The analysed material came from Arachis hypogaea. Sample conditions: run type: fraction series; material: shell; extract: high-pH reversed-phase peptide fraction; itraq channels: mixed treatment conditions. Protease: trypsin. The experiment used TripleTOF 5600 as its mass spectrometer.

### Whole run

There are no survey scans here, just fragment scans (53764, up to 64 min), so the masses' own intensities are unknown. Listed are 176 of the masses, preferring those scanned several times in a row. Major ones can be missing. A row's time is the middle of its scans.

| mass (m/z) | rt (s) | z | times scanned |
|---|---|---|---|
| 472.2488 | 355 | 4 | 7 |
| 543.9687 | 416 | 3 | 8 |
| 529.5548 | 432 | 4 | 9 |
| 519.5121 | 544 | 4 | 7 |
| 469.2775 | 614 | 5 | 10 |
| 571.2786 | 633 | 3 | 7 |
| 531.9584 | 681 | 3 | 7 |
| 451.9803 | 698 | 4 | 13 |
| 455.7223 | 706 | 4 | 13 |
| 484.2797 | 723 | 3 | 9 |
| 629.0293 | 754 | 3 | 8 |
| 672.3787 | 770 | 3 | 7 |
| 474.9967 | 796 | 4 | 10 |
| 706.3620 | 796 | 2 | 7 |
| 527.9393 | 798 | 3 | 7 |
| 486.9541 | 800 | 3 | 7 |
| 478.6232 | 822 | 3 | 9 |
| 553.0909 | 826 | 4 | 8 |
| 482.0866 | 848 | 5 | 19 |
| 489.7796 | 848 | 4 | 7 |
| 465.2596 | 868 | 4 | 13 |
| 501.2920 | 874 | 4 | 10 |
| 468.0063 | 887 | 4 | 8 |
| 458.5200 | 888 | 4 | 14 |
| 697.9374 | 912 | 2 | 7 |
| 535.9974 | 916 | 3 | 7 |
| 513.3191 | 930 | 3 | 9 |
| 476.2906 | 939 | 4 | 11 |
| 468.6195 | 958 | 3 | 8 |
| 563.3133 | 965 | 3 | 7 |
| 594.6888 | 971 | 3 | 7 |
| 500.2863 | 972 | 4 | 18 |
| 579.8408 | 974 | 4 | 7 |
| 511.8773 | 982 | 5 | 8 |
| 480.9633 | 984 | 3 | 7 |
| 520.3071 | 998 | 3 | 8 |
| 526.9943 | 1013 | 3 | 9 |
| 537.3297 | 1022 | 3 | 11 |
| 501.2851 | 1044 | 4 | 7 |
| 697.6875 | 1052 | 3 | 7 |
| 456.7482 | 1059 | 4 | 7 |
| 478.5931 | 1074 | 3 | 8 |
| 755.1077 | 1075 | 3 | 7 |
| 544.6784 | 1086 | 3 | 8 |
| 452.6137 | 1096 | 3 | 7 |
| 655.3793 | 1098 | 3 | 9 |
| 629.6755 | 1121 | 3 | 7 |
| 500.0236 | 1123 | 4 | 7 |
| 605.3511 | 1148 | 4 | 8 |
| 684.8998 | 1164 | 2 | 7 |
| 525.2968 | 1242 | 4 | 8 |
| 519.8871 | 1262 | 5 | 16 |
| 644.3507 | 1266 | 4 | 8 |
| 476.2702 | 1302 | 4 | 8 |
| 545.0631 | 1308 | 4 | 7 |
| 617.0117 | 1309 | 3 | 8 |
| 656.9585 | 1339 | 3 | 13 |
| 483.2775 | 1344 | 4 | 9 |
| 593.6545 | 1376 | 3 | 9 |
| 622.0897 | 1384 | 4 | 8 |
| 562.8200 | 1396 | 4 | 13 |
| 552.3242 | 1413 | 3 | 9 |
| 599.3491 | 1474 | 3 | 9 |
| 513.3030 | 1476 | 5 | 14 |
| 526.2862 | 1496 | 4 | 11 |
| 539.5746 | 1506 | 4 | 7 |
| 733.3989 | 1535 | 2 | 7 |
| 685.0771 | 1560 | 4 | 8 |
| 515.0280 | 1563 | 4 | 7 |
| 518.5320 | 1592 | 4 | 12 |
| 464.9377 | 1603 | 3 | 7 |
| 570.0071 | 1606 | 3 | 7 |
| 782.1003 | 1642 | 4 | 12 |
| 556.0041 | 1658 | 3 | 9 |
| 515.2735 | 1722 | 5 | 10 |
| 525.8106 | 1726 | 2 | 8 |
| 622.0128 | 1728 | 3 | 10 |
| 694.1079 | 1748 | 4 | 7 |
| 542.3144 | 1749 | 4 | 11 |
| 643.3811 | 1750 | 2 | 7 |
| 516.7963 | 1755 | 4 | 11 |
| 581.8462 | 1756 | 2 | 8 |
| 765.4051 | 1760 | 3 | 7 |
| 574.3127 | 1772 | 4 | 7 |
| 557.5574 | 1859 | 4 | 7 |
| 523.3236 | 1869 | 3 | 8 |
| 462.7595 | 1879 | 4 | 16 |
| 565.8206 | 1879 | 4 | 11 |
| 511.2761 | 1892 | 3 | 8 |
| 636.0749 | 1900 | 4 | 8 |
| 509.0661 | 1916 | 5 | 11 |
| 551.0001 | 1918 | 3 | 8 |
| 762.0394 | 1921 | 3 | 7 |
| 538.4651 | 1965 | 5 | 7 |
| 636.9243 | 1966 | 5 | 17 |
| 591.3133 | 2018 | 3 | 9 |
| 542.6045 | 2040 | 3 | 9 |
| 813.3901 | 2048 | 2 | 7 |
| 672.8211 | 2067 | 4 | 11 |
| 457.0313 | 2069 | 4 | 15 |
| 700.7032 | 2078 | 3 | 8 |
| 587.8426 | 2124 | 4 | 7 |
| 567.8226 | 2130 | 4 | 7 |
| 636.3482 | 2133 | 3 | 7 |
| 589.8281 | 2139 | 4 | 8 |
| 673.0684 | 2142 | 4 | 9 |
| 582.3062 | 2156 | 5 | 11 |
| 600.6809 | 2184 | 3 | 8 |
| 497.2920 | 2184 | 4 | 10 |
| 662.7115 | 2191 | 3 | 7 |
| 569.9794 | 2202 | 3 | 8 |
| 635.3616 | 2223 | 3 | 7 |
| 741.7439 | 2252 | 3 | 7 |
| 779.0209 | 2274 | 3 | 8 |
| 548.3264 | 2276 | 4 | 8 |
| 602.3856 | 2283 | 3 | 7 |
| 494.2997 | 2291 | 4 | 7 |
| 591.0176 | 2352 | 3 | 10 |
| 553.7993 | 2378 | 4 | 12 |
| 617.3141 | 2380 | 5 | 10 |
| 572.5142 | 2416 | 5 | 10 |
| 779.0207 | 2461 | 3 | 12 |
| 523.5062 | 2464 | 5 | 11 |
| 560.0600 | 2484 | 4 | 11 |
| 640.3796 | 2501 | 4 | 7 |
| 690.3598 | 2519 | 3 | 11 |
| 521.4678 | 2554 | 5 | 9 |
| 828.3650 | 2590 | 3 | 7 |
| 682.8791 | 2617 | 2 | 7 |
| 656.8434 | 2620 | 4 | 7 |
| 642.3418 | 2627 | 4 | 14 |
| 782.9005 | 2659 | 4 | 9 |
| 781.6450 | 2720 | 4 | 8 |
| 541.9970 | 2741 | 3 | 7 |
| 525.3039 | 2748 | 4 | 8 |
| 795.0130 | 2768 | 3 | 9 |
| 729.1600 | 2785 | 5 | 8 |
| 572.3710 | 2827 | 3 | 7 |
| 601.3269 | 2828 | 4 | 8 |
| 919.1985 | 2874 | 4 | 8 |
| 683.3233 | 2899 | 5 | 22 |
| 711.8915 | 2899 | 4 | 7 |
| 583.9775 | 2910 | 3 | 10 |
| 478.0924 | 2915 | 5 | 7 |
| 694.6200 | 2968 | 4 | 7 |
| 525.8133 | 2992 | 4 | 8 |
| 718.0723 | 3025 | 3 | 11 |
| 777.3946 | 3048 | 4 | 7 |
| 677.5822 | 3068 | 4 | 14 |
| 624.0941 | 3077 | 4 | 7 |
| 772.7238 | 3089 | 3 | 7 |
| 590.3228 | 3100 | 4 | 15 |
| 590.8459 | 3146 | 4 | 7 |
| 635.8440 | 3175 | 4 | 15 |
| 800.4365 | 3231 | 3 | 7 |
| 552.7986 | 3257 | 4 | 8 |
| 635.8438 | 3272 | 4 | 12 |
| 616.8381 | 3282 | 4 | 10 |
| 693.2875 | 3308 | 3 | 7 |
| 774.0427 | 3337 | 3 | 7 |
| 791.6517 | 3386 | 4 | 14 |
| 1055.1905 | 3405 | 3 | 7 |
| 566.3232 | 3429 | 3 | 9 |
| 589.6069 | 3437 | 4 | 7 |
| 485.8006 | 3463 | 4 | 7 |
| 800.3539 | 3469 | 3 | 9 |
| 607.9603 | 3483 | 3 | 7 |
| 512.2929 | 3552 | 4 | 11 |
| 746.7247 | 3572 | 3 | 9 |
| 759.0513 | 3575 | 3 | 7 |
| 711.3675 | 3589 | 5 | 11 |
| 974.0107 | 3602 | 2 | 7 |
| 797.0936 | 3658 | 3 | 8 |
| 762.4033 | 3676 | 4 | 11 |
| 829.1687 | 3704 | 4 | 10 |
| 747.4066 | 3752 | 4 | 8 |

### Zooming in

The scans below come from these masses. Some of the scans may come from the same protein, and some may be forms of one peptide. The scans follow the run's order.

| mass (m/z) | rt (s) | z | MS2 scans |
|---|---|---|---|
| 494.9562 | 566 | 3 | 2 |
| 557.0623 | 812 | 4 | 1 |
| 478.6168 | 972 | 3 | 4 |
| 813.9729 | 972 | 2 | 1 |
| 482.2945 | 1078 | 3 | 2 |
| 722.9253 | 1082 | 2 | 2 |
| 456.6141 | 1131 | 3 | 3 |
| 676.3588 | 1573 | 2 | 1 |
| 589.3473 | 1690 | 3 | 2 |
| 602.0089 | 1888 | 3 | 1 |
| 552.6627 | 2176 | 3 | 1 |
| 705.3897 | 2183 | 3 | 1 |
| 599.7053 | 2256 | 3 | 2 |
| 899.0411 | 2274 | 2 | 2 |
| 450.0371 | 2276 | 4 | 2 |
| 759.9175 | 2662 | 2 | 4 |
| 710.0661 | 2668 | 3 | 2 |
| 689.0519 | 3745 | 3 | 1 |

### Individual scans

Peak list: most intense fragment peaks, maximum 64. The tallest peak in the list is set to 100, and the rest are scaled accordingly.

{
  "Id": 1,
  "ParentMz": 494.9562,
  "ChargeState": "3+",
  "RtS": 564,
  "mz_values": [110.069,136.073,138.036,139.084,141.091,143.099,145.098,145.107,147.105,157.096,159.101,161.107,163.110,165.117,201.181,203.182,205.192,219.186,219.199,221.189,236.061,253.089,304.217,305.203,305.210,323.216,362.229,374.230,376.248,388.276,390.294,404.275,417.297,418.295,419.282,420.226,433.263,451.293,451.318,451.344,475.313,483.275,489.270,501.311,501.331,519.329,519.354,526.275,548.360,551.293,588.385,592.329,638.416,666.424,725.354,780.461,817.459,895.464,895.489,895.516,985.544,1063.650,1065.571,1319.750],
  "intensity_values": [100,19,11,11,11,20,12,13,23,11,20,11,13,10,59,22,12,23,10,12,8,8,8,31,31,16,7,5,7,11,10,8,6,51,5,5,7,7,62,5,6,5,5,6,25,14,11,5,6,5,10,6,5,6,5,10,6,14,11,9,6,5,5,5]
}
Candidates, best first:
- [+304.2054]-LTFNDHK[+304.2054], probability 99%
From: MD-2-related lipid-recognition domain-containing protein (Ahy_B07g088295, A0A444YE33)
Peak assignments: 110.07 = imm. H | 390.29 = a1 | 418.30 = b1 | 451.32 = y1 | 501.33 = b2-H2O | 519.35 = b2 | 588.39 = y2 | 638.42 = a3 | 666.42 = b3 | 780.46 = b4 | 817.46 = y4 | 895.49 = b5 | 1065.57 = y6

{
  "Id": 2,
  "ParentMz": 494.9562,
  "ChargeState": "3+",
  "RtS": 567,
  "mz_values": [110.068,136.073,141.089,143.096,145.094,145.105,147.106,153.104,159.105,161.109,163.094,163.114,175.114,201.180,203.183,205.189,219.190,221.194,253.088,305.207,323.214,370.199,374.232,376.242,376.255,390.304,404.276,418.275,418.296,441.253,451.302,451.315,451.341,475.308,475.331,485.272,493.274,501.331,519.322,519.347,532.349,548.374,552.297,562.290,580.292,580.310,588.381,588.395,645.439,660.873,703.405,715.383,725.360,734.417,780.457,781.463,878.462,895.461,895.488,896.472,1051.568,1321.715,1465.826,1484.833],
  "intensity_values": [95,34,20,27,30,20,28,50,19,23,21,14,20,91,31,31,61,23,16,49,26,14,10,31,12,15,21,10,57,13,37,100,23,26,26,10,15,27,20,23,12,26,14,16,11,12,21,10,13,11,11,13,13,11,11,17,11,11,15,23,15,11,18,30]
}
The same precursor as scan 1 and at about the same time. The peaks in common include scan 1's b1, b2, b4, b5, y1 and y2.
Candidates, best first:
- [+304.2054]-LTFNDHK[+304.2054], probability 99%
From: MD-2-related lipid-recognition domain-containing protein (Ahy_B07g088295, A0A444YE33)
Peak assignments: 390.30 = a1 | 418.30 = b1 | 451.32 = y1 | 501.33 = b2-H2O | 519.35 = b2 | 588.38 = y2 | 703.41 = y3 | 780.46 = b4 | 878.46 = b5-NH3 | 895.49 = b5

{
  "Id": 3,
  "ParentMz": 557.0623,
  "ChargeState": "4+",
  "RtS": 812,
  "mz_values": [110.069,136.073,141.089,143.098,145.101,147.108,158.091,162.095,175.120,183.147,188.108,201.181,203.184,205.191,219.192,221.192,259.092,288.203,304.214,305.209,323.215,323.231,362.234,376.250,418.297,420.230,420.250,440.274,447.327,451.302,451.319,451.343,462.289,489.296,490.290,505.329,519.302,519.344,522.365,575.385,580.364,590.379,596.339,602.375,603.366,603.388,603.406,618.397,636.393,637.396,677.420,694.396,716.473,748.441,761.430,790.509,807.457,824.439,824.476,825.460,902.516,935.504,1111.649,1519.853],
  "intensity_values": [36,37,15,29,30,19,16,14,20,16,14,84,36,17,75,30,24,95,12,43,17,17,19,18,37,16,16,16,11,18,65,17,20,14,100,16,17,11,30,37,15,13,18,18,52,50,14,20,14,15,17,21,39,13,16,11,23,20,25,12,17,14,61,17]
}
Candidates, best first:
- [+304.2054]-LSATANSSPGSGTPLEK[+304.2054], probability 90%
From: AT-hook motif nuclear-localized protein (Ahy_B05g078948, A0A444Z8J8)
Peak assignments: 418.30 = b1 | 451.32 = y1 | 505.33 = b2 | 580.36 = y2 | 677.42 = b4 | 748.44 = b5 | 790.51 = y4

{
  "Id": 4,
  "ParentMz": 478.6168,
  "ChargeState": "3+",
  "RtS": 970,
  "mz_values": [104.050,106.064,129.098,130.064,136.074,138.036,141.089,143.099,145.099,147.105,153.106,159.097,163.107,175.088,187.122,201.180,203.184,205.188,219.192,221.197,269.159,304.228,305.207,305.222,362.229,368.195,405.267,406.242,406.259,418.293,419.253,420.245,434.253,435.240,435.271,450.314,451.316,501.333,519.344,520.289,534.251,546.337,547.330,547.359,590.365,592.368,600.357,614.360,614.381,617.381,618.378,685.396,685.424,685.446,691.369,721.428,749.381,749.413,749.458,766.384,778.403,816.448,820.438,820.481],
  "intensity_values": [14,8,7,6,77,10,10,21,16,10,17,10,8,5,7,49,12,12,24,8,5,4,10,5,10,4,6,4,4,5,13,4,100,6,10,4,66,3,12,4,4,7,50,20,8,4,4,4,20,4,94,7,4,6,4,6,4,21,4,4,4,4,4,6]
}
Candidates, best first:
- [+304.2054]-ELAMAYK[+304.2054], probability 99%
From: ATP synthase subunit O (Ahy_B08g091148, A0A444Y1J4)
Peak assignments: 104.05 = imm. M | 136.07 = imm. Y | 406.26 = a1 | 434.25 = b1 | 451.32 = y1 | 519.34 = a2 | 547.33 = b2 | 600.36 = b3-H2O | 614.38 = y2 | 618.38 = b3 | 685.42 = y3 | 749.41 = b4 | 816.45 = y4 | 820.44 = b5

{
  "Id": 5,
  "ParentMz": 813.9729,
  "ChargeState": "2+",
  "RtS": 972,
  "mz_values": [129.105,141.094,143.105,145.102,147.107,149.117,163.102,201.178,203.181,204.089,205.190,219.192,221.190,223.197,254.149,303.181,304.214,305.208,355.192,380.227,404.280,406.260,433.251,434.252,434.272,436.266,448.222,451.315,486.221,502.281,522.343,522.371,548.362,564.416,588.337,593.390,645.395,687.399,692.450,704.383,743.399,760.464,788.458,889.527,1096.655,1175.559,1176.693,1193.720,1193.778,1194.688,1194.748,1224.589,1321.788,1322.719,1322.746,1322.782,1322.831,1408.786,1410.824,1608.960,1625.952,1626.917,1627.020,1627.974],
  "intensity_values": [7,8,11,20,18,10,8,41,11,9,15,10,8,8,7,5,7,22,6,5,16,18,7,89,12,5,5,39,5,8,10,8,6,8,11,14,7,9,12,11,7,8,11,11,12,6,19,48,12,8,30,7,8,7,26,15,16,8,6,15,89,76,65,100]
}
Candidates, best first:
- [+304.2054]-EPGVTFVAAK[+304.2054], probability 99%
From: Aspartic proteinase (Ahy_B04g069480, A0A444ZCR5)
Peak assignments: 254.15 = internal PGV | 406.26 = a1 | 434.25 = b1 | 451.32 = y1 | 588.34 = b3 | 593.39 = y3 | 687.40 = b4 | 692.45 = y4 | 788.46 = b5 | 1096.66 = y8 | 1176.69 = y9-NH3 | 1193.72 = y9

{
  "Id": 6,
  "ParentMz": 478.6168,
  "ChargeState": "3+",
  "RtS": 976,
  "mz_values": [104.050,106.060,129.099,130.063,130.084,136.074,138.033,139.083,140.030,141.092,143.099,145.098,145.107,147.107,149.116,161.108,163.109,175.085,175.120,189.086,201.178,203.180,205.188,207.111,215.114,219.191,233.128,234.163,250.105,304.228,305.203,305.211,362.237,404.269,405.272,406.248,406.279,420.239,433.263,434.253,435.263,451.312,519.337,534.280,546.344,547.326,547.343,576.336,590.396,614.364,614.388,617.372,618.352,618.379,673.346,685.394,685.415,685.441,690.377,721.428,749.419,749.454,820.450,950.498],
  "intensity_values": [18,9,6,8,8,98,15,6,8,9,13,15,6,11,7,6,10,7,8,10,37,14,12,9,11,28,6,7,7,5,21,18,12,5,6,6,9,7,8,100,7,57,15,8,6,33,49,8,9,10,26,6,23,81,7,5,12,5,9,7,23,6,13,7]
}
Same precursor as scan 4 and at about the same time. Shared peaks include that scan's b1, b2, b3, b4, b5, y1, y2 and y3.
Candidates, best first:
- [+304.2054]-ELAMAYK[+304.2054], probability 99%
From: ATP synthase subunit O (Ahy_B08g091148, A0A444Y1J4)
Peak assignments: 104.05 = imm. M | 136.07 = imm. Y | 305.21 = cleaved tag | 434.25 = b1 | 451.31 = y1 | 519.34 = a2 | 547.34 = b2 | 614.39 = y2 | 618.38 = b3 | 685.42 = y3 | 749.42 = b4 | 820.45 = b5

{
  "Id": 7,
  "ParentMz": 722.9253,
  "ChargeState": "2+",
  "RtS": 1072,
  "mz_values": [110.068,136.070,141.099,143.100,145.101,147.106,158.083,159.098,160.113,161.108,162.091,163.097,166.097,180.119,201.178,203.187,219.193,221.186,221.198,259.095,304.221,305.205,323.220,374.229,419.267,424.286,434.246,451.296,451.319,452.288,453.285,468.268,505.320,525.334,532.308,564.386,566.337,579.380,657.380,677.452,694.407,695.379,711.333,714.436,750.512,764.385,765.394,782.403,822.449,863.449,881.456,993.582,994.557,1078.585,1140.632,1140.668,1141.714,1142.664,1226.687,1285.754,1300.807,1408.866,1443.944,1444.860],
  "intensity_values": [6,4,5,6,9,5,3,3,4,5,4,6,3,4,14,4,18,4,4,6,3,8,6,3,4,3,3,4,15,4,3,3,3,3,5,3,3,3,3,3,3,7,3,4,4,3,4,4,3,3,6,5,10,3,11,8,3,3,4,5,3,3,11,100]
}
Candidates, best first:
- [+304.2054]-FNESVLK[+304.2054], probability 90%
From: phosphoribosylformylglycinamidine synthase (Ahy_A08g040231, A0A445BYL8)
Peak assignments: 424.29 = a1 | 451.32 = y1 | 452.29 = b1 | 566.34 = b2 | 695.38 = b3 | 714.44 = precursor-NH3(2+) | 750.51 = y4 | 764.39 = b4-H2O | 782.40 = b4 | 863.45 = b5-H2O | 881.46 = b5 | 993.58 = y6 | 994.56 = b6

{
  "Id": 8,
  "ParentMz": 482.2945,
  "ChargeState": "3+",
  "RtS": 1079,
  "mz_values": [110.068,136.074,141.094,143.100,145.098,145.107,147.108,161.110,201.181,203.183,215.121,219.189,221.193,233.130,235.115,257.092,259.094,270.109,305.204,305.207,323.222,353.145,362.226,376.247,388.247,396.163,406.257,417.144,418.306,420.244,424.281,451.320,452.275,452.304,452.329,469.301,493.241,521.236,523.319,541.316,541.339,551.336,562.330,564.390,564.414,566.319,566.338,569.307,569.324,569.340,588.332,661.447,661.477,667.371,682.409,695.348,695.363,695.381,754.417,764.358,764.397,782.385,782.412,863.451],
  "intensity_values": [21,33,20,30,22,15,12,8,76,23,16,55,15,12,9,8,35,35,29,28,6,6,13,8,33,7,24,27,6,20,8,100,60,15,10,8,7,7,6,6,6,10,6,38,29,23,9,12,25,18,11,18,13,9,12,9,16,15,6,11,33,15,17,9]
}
Same neutral mass as scan 7, in a different charge state and at about the same time. Shared peaks include scan 7's b3, b4 and y1.
Candidates, best first:
- [+304.2054]-FNESVLK[+304.2054], probability 99%
From: phosphoribosylformylglycinamidine synthase (Ahy_A08g040231, A0A445BYL8)
Peak assignments: 424.28 = a1 | 451.32 = y1 | 452.28 = b1 | 566.32 = b2 | 667.37 = a3 | 695.36 = b3 | 764.40 = b4-H2O | 782.41 = b4 | 863.45 = b5-H2O

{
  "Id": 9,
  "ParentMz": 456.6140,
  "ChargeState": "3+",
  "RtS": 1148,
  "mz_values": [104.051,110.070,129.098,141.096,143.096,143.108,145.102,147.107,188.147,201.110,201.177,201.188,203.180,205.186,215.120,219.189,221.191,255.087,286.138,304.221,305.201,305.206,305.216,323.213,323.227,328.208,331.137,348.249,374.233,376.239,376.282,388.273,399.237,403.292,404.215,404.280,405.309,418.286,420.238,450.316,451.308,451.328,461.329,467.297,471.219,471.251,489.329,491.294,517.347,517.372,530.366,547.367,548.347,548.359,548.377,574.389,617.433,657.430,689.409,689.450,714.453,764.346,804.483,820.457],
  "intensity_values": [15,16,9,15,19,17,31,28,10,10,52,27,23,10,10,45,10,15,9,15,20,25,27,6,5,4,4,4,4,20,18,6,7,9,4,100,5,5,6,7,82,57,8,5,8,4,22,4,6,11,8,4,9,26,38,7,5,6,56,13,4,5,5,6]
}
Candidates, best first:
- [+304.2054]-VLGDMPK[+304.2054], probability 95%
From: phosphoribosylformylglycinamidine synthase (Ahy_A08g040231, A0A445BYL8)
Peak assignments: 104.05 = imm. M | 286.14 = internal LGD | 305.22 = cleaved tag | 376.28 = a1 | 404.28 = b1 | 517.37 = b2 | 530.37 = y2-H2O | 548.38 = y2 | 574.39 = b3 | 689.41 = b4 | 820.46 = b5

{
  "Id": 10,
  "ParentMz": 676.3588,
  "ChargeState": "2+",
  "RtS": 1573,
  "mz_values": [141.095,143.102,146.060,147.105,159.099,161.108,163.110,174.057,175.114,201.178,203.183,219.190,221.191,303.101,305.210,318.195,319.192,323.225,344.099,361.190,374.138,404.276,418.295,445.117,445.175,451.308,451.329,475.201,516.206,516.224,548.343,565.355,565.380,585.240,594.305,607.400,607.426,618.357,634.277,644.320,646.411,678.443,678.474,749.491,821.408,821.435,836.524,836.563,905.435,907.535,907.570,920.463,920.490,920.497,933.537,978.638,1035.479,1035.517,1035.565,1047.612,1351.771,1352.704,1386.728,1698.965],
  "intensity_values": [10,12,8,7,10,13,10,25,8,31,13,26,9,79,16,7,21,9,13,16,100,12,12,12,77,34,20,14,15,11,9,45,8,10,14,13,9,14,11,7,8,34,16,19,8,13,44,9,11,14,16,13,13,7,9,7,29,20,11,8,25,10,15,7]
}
Candidates, best first:
- [+42.0106]-MEAAASALNK[+304.2054], probability 99%
From: START domain-containing protein (Ahy_B01g055238, A0A445AVS1)
Peak assignments: 174.06 = b1 | 303.10 = b2 | 305.21 = cleaved tag | 374.14 = b3 | 445.18 = b4 | 516.21 = b5 | 548.34 = y2-NH3 | 565.36 = y2 | 585.24 = b6-H2O | 678.44 = y3 | 749.49 = y4 | 836.52 = y5 | 907.54 = y6

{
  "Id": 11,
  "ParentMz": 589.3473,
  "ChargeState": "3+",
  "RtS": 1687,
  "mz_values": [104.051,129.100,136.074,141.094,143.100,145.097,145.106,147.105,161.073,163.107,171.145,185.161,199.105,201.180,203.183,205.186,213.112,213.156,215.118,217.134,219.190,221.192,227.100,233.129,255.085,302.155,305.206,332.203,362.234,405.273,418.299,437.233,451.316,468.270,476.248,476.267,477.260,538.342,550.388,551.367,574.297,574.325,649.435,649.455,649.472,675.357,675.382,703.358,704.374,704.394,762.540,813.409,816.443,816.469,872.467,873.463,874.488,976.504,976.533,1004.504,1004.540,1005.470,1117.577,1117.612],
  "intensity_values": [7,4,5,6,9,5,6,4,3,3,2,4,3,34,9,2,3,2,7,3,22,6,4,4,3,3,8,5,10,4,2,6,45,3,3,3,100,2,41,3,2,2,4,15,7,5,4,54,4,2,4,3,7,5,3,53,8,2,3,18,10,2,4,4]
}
Candidates, best first:
- [+304.2054]-GDPEIGMLVVK[+304.2054], probability 99%
From: phosphoribosylformylglycinamidine synthase (Ahy_A08g040231, A0A445BYL8)
Peak assignments: 104.05 = imm. M | 302.16 = internal IGM | 362.23 = b1 | 451.32 = y1 | 477.26 = b2 | 550.39 = y2 | 649.46 = y3 | 703.36 = b4 | 762.54 = y4 | 816.44 = b5 | 873.46 = b6 | 976.50 = a7 | 1004.50 = b7

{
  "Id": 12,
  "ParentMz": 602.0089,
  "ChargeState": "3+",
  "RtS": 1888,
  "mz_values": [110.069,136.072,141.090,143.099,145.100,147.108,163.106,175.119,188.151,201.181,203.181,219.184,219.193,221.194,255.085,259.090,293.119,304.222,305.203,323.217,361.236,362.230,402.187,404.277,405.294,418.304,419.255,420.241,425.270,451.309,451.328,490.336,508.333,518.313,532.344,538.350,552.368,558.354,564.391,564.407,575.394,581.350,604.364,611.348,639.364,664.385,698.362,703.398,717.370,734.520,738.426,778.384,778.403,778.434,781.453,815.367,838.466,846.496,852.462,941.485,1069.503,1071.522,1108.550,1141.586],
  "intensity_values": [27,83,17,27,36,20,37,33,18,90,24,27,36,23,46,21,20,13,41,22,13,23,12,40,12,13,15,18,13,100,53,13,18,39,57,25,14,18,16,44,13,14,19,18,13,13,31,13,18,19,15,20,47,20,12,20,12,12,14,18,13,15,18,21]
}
Candidates, best first:
- [+304.2054]-GGLMDYEAVIK[+304.2054], probability 90%
From: D-isomer specific 2-hydroxyacid dehydrogenase NAD-binding domain-containing protein (Ahy_A05g021690, A0A445CY17)
Peak assignments: 362.23 = b1 | 419.26 = b2 | 451.33 = y1 | 532.34 = b3 | 564.41 = y2 | 734.52 = y4 | 778.40 = b5 | 941.49 = b6

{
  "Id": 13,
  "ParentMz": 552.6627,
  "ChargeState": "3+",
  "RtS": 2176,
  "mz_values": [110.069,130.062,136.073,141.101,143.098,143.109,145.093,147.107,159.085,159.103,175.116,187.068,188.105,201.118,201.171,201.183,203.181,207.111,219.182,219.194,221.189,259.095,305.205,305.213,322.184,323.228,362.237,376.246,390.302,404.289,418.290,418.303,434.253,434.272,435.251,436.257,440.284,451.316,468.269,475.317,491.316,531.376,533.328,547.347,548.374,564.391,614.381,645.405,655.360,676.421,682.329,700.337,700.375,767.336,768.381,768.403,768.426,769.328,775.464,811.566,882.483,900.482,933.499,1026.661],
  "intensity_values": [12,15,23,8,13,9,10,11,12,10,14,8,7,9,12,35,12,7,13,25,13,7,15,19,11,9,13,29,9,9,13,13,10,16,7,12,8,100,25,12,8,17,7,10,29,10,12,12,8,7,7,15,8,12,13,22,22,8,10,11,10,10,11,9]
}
Candidates, best first:
- [+304.2054]-YWNLLNPK[+304.2054], probability 90%
From: Methyltransferase (Ahy_B09g097835, A0A444XQI3)
Peak assignments: 136.07 = imm. Y | 305.21 = cleaved tag | 440.28 = a1 | 451.32 = y1 | 468.27 = b1 | 548.37 = y2 | 768.40 = b3

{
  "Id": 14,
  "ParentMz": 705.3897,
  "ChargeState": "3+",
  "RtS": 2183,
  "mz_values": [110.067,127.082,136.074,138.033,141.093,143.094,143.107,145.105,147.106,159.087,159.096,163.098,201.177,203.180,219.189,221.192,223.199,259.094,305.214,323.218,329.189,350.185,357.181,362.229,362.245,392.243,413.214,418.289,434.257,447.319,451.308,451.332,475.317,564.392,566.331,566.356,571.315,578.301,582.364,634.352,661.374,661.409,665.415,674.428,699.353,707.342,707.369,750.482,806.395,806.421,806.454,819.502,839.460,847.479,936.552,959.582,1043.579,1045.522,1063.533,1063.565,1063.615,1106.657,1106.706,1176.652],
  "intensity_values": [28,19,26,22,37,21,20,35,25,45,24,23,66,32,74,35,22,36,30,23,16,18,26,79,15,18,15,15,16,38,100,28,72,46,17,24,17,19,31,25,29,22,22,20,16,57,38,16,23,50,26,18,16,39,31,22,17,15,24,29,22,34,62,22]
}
Candidates, best first:
- [+304.2054]-SEGEVLSGLVSSVDK[+304.2054], probability 90%
From: V-type proton ATPase subunit S1/VOA1 transmembrane domain-containing protein (Ahy_B03g067646, A0A445A7D3)
Peak assignments: 305.21 = cleaved tag | 392.24 = b1 | 566.36 = y2 | 578.30 = b3 | 665.42 = y3 | 707.34 = b4 | 806.42 = b5 | 1063.57 = b8 | 1176.65 = b9

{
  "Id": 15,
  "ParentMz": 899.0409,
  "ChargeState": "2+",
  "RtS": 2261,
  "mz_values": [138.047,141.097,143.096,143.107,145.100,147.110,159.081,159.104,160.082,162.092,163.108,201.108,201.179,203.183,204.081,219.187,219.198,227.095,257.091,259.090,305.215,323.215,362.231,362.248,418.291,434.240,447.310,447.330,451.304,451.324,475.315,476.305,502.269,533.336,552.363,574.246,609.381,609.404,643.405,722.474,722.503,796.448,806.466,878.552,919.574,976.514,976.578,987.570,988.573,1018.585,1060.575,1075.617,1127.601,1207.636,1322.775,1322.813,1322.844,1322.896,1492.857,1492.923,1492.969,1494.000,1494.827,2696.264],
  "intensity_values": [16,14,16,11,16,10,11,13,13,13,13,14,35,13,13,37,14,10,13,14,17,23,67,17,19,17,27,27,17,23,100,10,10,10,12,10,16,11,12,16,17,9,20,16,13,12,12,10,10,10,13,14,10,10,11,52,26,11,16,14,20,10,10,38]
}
Candidates, best first:
- [+304.2054]-GIPAYLGVLGTK[+304.2054], probability 99%
From: Methyltransferase (Ahy_B09g097835, A0A444XQI3)
Peak assignments: 362.23 = b1 | 447.33 = a2 | 451.32 = y1 | 475.32 = b2 | 552.36 = y2 | 609.38 = y3 | 643.41 = b4 | 722.47 = y4 | 806.47 = b5 | 878.55 = y6 | 976.58 = b7 | 1322.81 = y10

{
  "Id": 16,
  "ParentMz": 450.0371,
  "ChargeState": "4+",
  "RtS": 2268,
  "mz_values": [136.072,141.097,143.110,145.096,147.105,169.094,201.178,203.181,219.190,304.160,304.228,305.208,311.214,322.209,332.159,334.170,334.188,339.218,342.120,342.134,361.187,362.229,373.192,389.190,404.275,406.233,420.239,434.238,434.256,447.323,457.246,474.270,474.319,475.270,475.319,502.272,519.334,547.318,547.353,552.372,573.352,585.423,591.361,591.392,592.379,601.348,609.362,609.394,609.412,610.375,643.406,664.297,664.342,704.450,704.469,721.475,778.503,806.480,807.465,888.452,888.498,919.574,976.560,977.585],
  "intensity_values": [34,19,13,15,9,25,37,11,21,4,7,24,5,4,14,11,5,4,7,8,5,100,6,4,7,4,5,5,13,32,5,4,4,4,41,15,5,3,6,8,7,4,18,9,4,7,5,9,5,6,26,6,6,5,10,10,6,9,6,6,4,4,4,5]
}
The same neutral mass as scan 15, at another charge and at about the same time. Shared peaks include that scan's b1, b2, b4, b5, b7, y2 and y3.
Candidates, best first:
- [+304.2054]-GIPAYLGVLGTK[+304.2054], probability 98%
From: Methyltransferase (Ahy_B09g097835, A0A444XQI3)
Peak assignments: 332.16 = internal PAY | 362.23 = b1 | 447.32 = a2 | 475.32 = b2 | 552.37 = y2 | 609.39 = y3 | 643.41 = b4 | 704.47 = y4-H2O | 806.48 = b5 | 976.56 = b7

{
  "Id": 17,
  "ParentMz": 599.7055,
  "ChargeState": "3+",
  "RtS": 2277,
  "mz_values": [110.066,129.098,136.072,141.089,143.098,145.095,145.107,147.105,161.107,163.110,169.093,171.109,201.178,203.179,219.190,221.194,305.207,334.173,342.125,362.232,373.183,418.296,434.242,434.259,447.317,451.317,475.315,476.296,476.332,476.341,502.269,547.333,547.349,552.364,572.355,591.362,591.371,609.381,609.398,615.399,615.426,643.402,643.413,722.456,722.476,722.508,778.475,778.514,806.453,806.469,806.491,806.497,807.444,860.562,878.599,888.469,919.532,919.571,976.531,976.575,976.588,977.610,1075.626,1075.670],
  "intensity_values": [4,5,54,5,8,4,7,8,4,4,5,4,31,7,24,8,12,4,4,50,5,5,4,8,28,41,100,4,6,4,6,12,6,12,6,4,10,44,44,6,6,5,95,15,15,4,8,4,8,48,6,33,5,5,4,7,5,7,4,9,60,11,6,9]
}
The same neutral mass as scan 16, at another charge and at about the same time. Shared peaks include scan 16's b1, b2, b4, b5, b7, y2 and y3.
Candidates, best first:
- [+304.2054]-GIPAYLGVLGTK[+304.2054], probability 99%
From: Methyltransferase (Ahy_B09g097835, A0A444XQI3)
Peak assignments: 334.17 = internal YLG | 362.23 = b1 | 447.32 = a2 | 451.32 = y1 | 475.32 = b2 | 552.36 = y2 | 591.37 = y3-H2O | 609.38 = y3 | 643.41 = b4 | 722.48 = y4 | 778.48 = a5 | 806.47 = b5 | 860.56 = y6-H2O | 919.57 = b6 | 976.58 = b7 | 1075.63 = b8

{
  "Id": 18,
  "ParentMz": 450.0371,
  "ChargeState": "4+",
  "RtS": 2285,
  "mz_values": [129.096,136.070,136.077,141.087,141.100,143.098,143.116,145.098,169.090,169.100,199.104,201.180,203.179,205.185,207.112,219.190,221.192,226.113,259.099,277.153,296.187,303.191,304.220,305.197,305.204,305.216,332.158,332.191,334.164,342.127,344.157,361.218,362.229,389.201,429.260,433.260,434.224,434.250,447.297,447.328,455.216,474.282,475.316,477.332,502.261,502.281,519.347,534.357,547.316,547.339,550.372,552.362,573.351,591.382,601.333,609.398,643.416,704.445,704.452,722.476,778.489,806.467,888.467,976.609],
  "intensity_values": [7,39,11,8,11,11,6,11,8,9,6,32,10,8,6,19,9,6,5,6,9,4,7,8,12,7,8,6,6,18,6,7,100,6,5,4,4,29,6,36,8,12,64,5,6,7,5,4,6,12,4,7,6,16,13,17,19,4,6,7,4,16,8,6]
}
Same precursor as scan 16 and at about the same time. Shared peaks include scan 16's b1, b2, b4, b5, y2 and y3.
Candidates, best first:
- [+304.2054]-GIPAYLGVLGTK[+304.2054], probability 99%
From: Methyltransferase (Ahy_B09g097835, A0A444XQI3)
Peak assignments: 136.08 = imm. Y | 277.15 = internal YL | 296.19 = y3-H2O(2+) | 305.20 = y3(2+) | 332.16 = internal PAY | 362.23 = b1 | 447.33 = a2 | 475.32 = b2 | 502.26 = internal PAYLG | 534.36 = y2-H2O | 552.36 = y2 | 591.38 = y3-H2O | 601.33 = internal PAYLGV | 609.40 = y3 | 643.42 = b4 | 704.45 = y4-H2O | 722.48 = y4 | 806.47 = b5

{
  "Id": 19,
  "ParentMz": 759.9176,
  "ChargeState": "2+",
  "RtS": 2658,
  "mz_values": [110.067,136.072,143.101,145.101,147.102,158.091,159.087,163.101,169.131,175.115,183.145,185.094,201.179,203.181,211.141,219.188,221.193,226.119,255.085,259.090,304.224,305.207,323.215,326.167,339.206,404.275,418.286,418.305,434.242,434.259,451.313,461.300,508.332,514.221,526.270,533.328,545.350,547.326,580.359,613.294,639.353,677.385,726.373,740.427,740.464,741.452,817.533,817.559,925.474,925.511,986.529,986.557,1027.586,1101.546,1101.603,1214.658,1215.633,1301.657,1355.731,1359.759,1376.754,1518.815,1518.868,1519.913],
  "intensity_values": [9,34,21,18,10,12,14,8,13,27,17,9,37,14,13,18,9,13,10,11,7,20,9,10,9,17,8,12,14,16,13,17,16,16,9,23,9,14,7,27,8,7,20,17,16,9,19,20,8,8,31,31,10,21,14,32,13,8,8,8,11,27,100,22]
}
Candidates, best first: no confident match

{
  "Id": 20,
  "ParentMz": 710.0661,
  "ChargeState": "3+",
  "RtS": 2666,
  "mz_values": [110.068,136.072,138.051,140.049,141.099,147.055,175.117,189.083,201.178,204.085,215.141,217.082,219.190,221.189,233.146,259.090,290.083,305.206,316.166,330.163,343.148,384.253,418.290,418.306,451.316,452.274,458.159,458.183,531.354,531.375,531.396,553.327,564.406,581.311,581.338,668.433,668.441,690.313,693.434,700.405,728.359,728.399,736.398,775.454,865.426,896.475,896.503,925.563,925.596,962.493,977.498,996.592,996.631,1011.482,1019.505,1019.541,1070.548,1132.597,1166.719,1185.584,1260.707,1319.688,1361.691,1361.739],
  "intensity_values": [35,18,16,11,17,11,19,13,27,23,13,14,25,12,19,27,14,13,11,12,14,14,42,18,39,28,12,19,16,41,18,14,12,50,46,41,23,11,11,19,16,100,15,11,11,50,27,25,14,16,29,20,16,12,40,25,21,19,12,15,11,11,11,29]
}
Candidates, best first:
- [+304.2054]-LLHVTGALGPESLVFDR, probability 99%
From: Strictosidine synthase conserved region domain-containing protein (Ahy_B06g080343, A0A444YHW0)
Peak assignments: 110.07 = imm. H | 175.12 = y1 | 330.16 = internal ESL | 384.25 = b4(2+) | 418.29 = b1 | 531.38 = b2 | 668.44 = b3 | 736.40 = y6 | 865.43 = y7 | 925.56 = b6 | 962.49 = y8 | 996.63 = b7 | 1019.51 = y9 | 1132.60 = y10 | 1166.72 = b9 | 1361.69 = y13

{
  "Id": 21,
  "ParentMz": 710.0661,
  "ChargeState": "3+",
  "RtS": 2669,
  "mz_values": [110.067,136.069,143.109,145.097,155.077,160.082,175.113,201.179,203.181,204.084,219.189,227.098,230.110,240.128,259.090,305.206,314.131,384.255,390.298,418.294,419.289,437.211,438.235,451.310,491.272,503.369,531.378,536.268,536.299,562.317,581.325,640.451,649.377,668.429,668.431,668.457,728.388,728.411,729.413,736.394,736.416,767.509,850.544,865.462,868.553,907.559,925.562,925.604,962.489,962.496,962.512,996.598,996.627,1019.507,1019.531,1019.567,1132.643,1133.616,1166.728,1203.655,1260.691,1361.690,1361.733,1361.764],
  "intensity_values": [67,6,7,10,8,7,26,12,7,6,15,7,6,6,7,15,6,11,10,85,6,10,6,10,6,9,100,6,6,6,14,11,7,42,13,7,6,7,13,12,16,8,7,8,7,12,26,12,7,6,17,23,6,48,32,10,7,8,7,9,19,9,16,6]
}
The same precursor as scan 20 and at about the same time. Shared peaks include scan 20's b4(2+), b6, b7, b9, y6, y8, y9 and y13.
Candidates, best first:
- [+304.2054]-LLHVTGALGPESLVFDR, probability 99%
From: Strictosidine synthase conserved region domain-containing protein (Ahy_B06g080343, A0A444YHW0)
Peak assignments: 314.13 = internal PES | 384.26 = b4(2+) | 390.30 = a1 | 418.29 = b1 | 437.21 = y3 | 531.38 = b2 | 640.45 = a3 | 649.38 = y5 | 668.43 = b3 | 736.39 = y6 | 767.51 = b4 | 850.54 = b5-H2O | 868.55 = b5 | 907.56 = b6-H2O | 925.56 = b6 | 962.50 = y8 | 996.63 = b7 | 1019.51 = y9 | 1166.73 = b9 | 1203.66 = y11 | 1361.69 = y13

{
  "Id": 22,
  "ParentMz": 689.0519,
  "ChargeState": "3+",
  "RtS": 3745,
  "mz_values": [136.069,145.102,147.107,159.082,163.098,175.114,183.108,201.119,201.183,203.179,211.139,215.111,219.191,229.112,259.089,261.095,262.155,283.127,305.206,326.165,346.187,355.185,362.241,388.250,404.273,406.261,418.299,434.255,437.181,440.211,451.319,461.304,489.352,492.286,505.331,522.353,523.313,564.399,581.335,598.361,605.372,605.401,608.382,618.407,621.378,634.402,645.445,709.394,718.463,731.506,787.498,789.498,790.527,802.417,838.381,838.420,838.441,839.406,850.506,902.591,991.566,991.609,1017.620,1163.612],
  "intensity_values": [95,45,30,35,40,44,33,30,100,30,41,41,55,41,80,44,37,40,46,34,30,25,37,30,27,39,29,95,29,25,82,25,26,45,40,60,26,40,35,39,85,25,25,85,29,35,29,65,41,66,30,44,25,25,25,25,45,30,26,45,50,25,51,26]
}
Candidates, best first:
- [+304.2054]-EFQEPLDLALLFIGR, probability 99%
From: V-type proton ATPase subunit S1/VOA1 transmembrane domain-containing protein (Ahy_B03g067646, A0A445A7D3)
Peak assignments: 215.11 = y2-NH3 | 406.26 = a1 | 434.26 = b1 | 492.29 = y4 | 581.34 = b2 | 605.37 = y5 | 709.39 = b3 | 718.46 = y6 | 789.50 = y7 | 838.42 = b4 | 902.59 = y8 | 1017.62 = y9

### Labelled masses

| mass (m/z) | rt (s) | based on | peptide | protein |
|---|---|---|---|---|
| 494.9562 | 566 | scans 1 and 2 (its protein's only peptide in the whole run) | [+304.2054]-LTFNDHK[+304.2054] | MD-2-related lipid-recognition domain-containing protein (A0A444YE33) (rests on one peptide) |
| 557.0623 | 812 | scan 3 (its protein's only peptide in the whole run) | [+304.2054]-LSATANSSPGSGTPLEK[+304.2054] | AT-hook motif nuclear-localized protein (A0A444Z8J8) (rests on one peptide) |
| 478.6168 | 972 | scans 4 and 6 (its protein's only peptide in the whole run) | [+304.2054]-ELAMAYK[+304.2054] | ATP synthase subunit O (A0A444Y1J4) (rests on one peptide) |
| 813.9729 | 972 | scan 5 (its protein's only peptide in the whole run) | [+304.2054]-EPGVTFVAAK[+304.2054] | Aspartic proteinase (A0A444ZCR5) (rests on one peptide) |
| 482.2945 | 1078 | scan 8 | [+304.2054]-FNESVLK[+304.2054] | phosphoribosylformylglycinamidine synthase (A0A445BYL8) |
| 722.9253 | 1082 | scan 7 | [+304.2054]-FNESVLK[+304.2054] | phosphoribosylformylglycinamidine synthase (A0A445BYL8) |
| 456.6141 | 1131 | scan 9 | [+304.2054]-VLGDMPK[+304.2054] | phosphoribosylformylglycinamidine synthase (A0A445BYL8) |
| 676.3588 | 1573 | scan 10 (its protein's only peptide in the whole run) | [+42.0106]-MEAAASALNK[+304.2054] | START domain-containing protein (A0A445AVS1) (rests on one peptide) |
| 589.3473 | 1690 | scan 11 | [+304.2054]-GDPEIGMLVVK[+304.2054] | phosphoribosylformylglycinamidine synthase (A0A445BYL8) |
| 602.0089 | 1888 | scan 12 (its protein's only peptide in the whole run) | [+304.2054]-GGLMDYEAVIK[+304.2054] | D-isomer specific 2-hydroxyacid dehydrogenase NAD-binding domain-containing protein (A0A445CY17) (rests on one peptide) |
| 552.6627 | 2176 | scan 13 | [+304.2054]-YWNLLNPK[+304.2054] | Methyltransferase (A0A444XQI3) |
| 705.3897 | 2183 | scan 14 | [+304.2054]-SEGEVLSGLVSSVDK[+304.2054] | V-type proton ATPase subunit S1/VOA1 transmembrane domain-containing protein (A0A445A7D3) |
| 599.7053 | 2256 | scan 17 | [+304.2054]-GIPAYLGVLGTK[+304.2054] | Methyltransferase (A0A444XQI3) |
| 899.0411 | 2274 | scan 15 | [+304.2054]-GIPAYLGVLGTK[+304.2054] | Methyltransferase (A0A444XQI3) |
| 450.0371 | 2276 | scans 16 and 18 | [+304.2054]-GIPAYLGVLGTK[+304.2054] | Methyltransferase (A0A444XQI3) |
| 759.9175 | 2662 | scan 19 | unlabelled | - |
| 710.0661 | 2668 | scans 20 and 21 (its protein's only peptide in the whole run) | [+304.2054]-LLHVTGALGPESLVFDR | Strictosidine synthase conserved region domain-containing protein (A0A444YHW0) (rests on one peptide) |
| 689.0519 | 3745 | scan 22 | [+304.2054]-EFQEPLDLALLFIGR | V-type proton ATPase subunit S1/VOA1 transmembrane domain-containing protein (A0A445A7D3) |

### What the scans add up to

- Scans 7, 8, 9 and 11: 3 peptides of phosphoribosylformylglycinamidine synthase (Ahy_A08g040231, A0A445BYL8). These scans cover residues 567-577, 753-759 and 1251-1257 of its 1448 residues.
- Scans 13, 15, 16, 17 and 18: 2 peptides of Methyltransferase (Ahy_B09g097835, A0A444XQI3). These scans cover residues 267-278 and 454-461 of its 624 residues.
- Scans 14 and 22: 2 peptides of V-type proton ATPase subunit S1/VOA1 transmembrane domain-containing protein (Ahy_B03g067646, A0A445A7D3). These scans cover residues 549-563 and 688-702 of its 792 residues.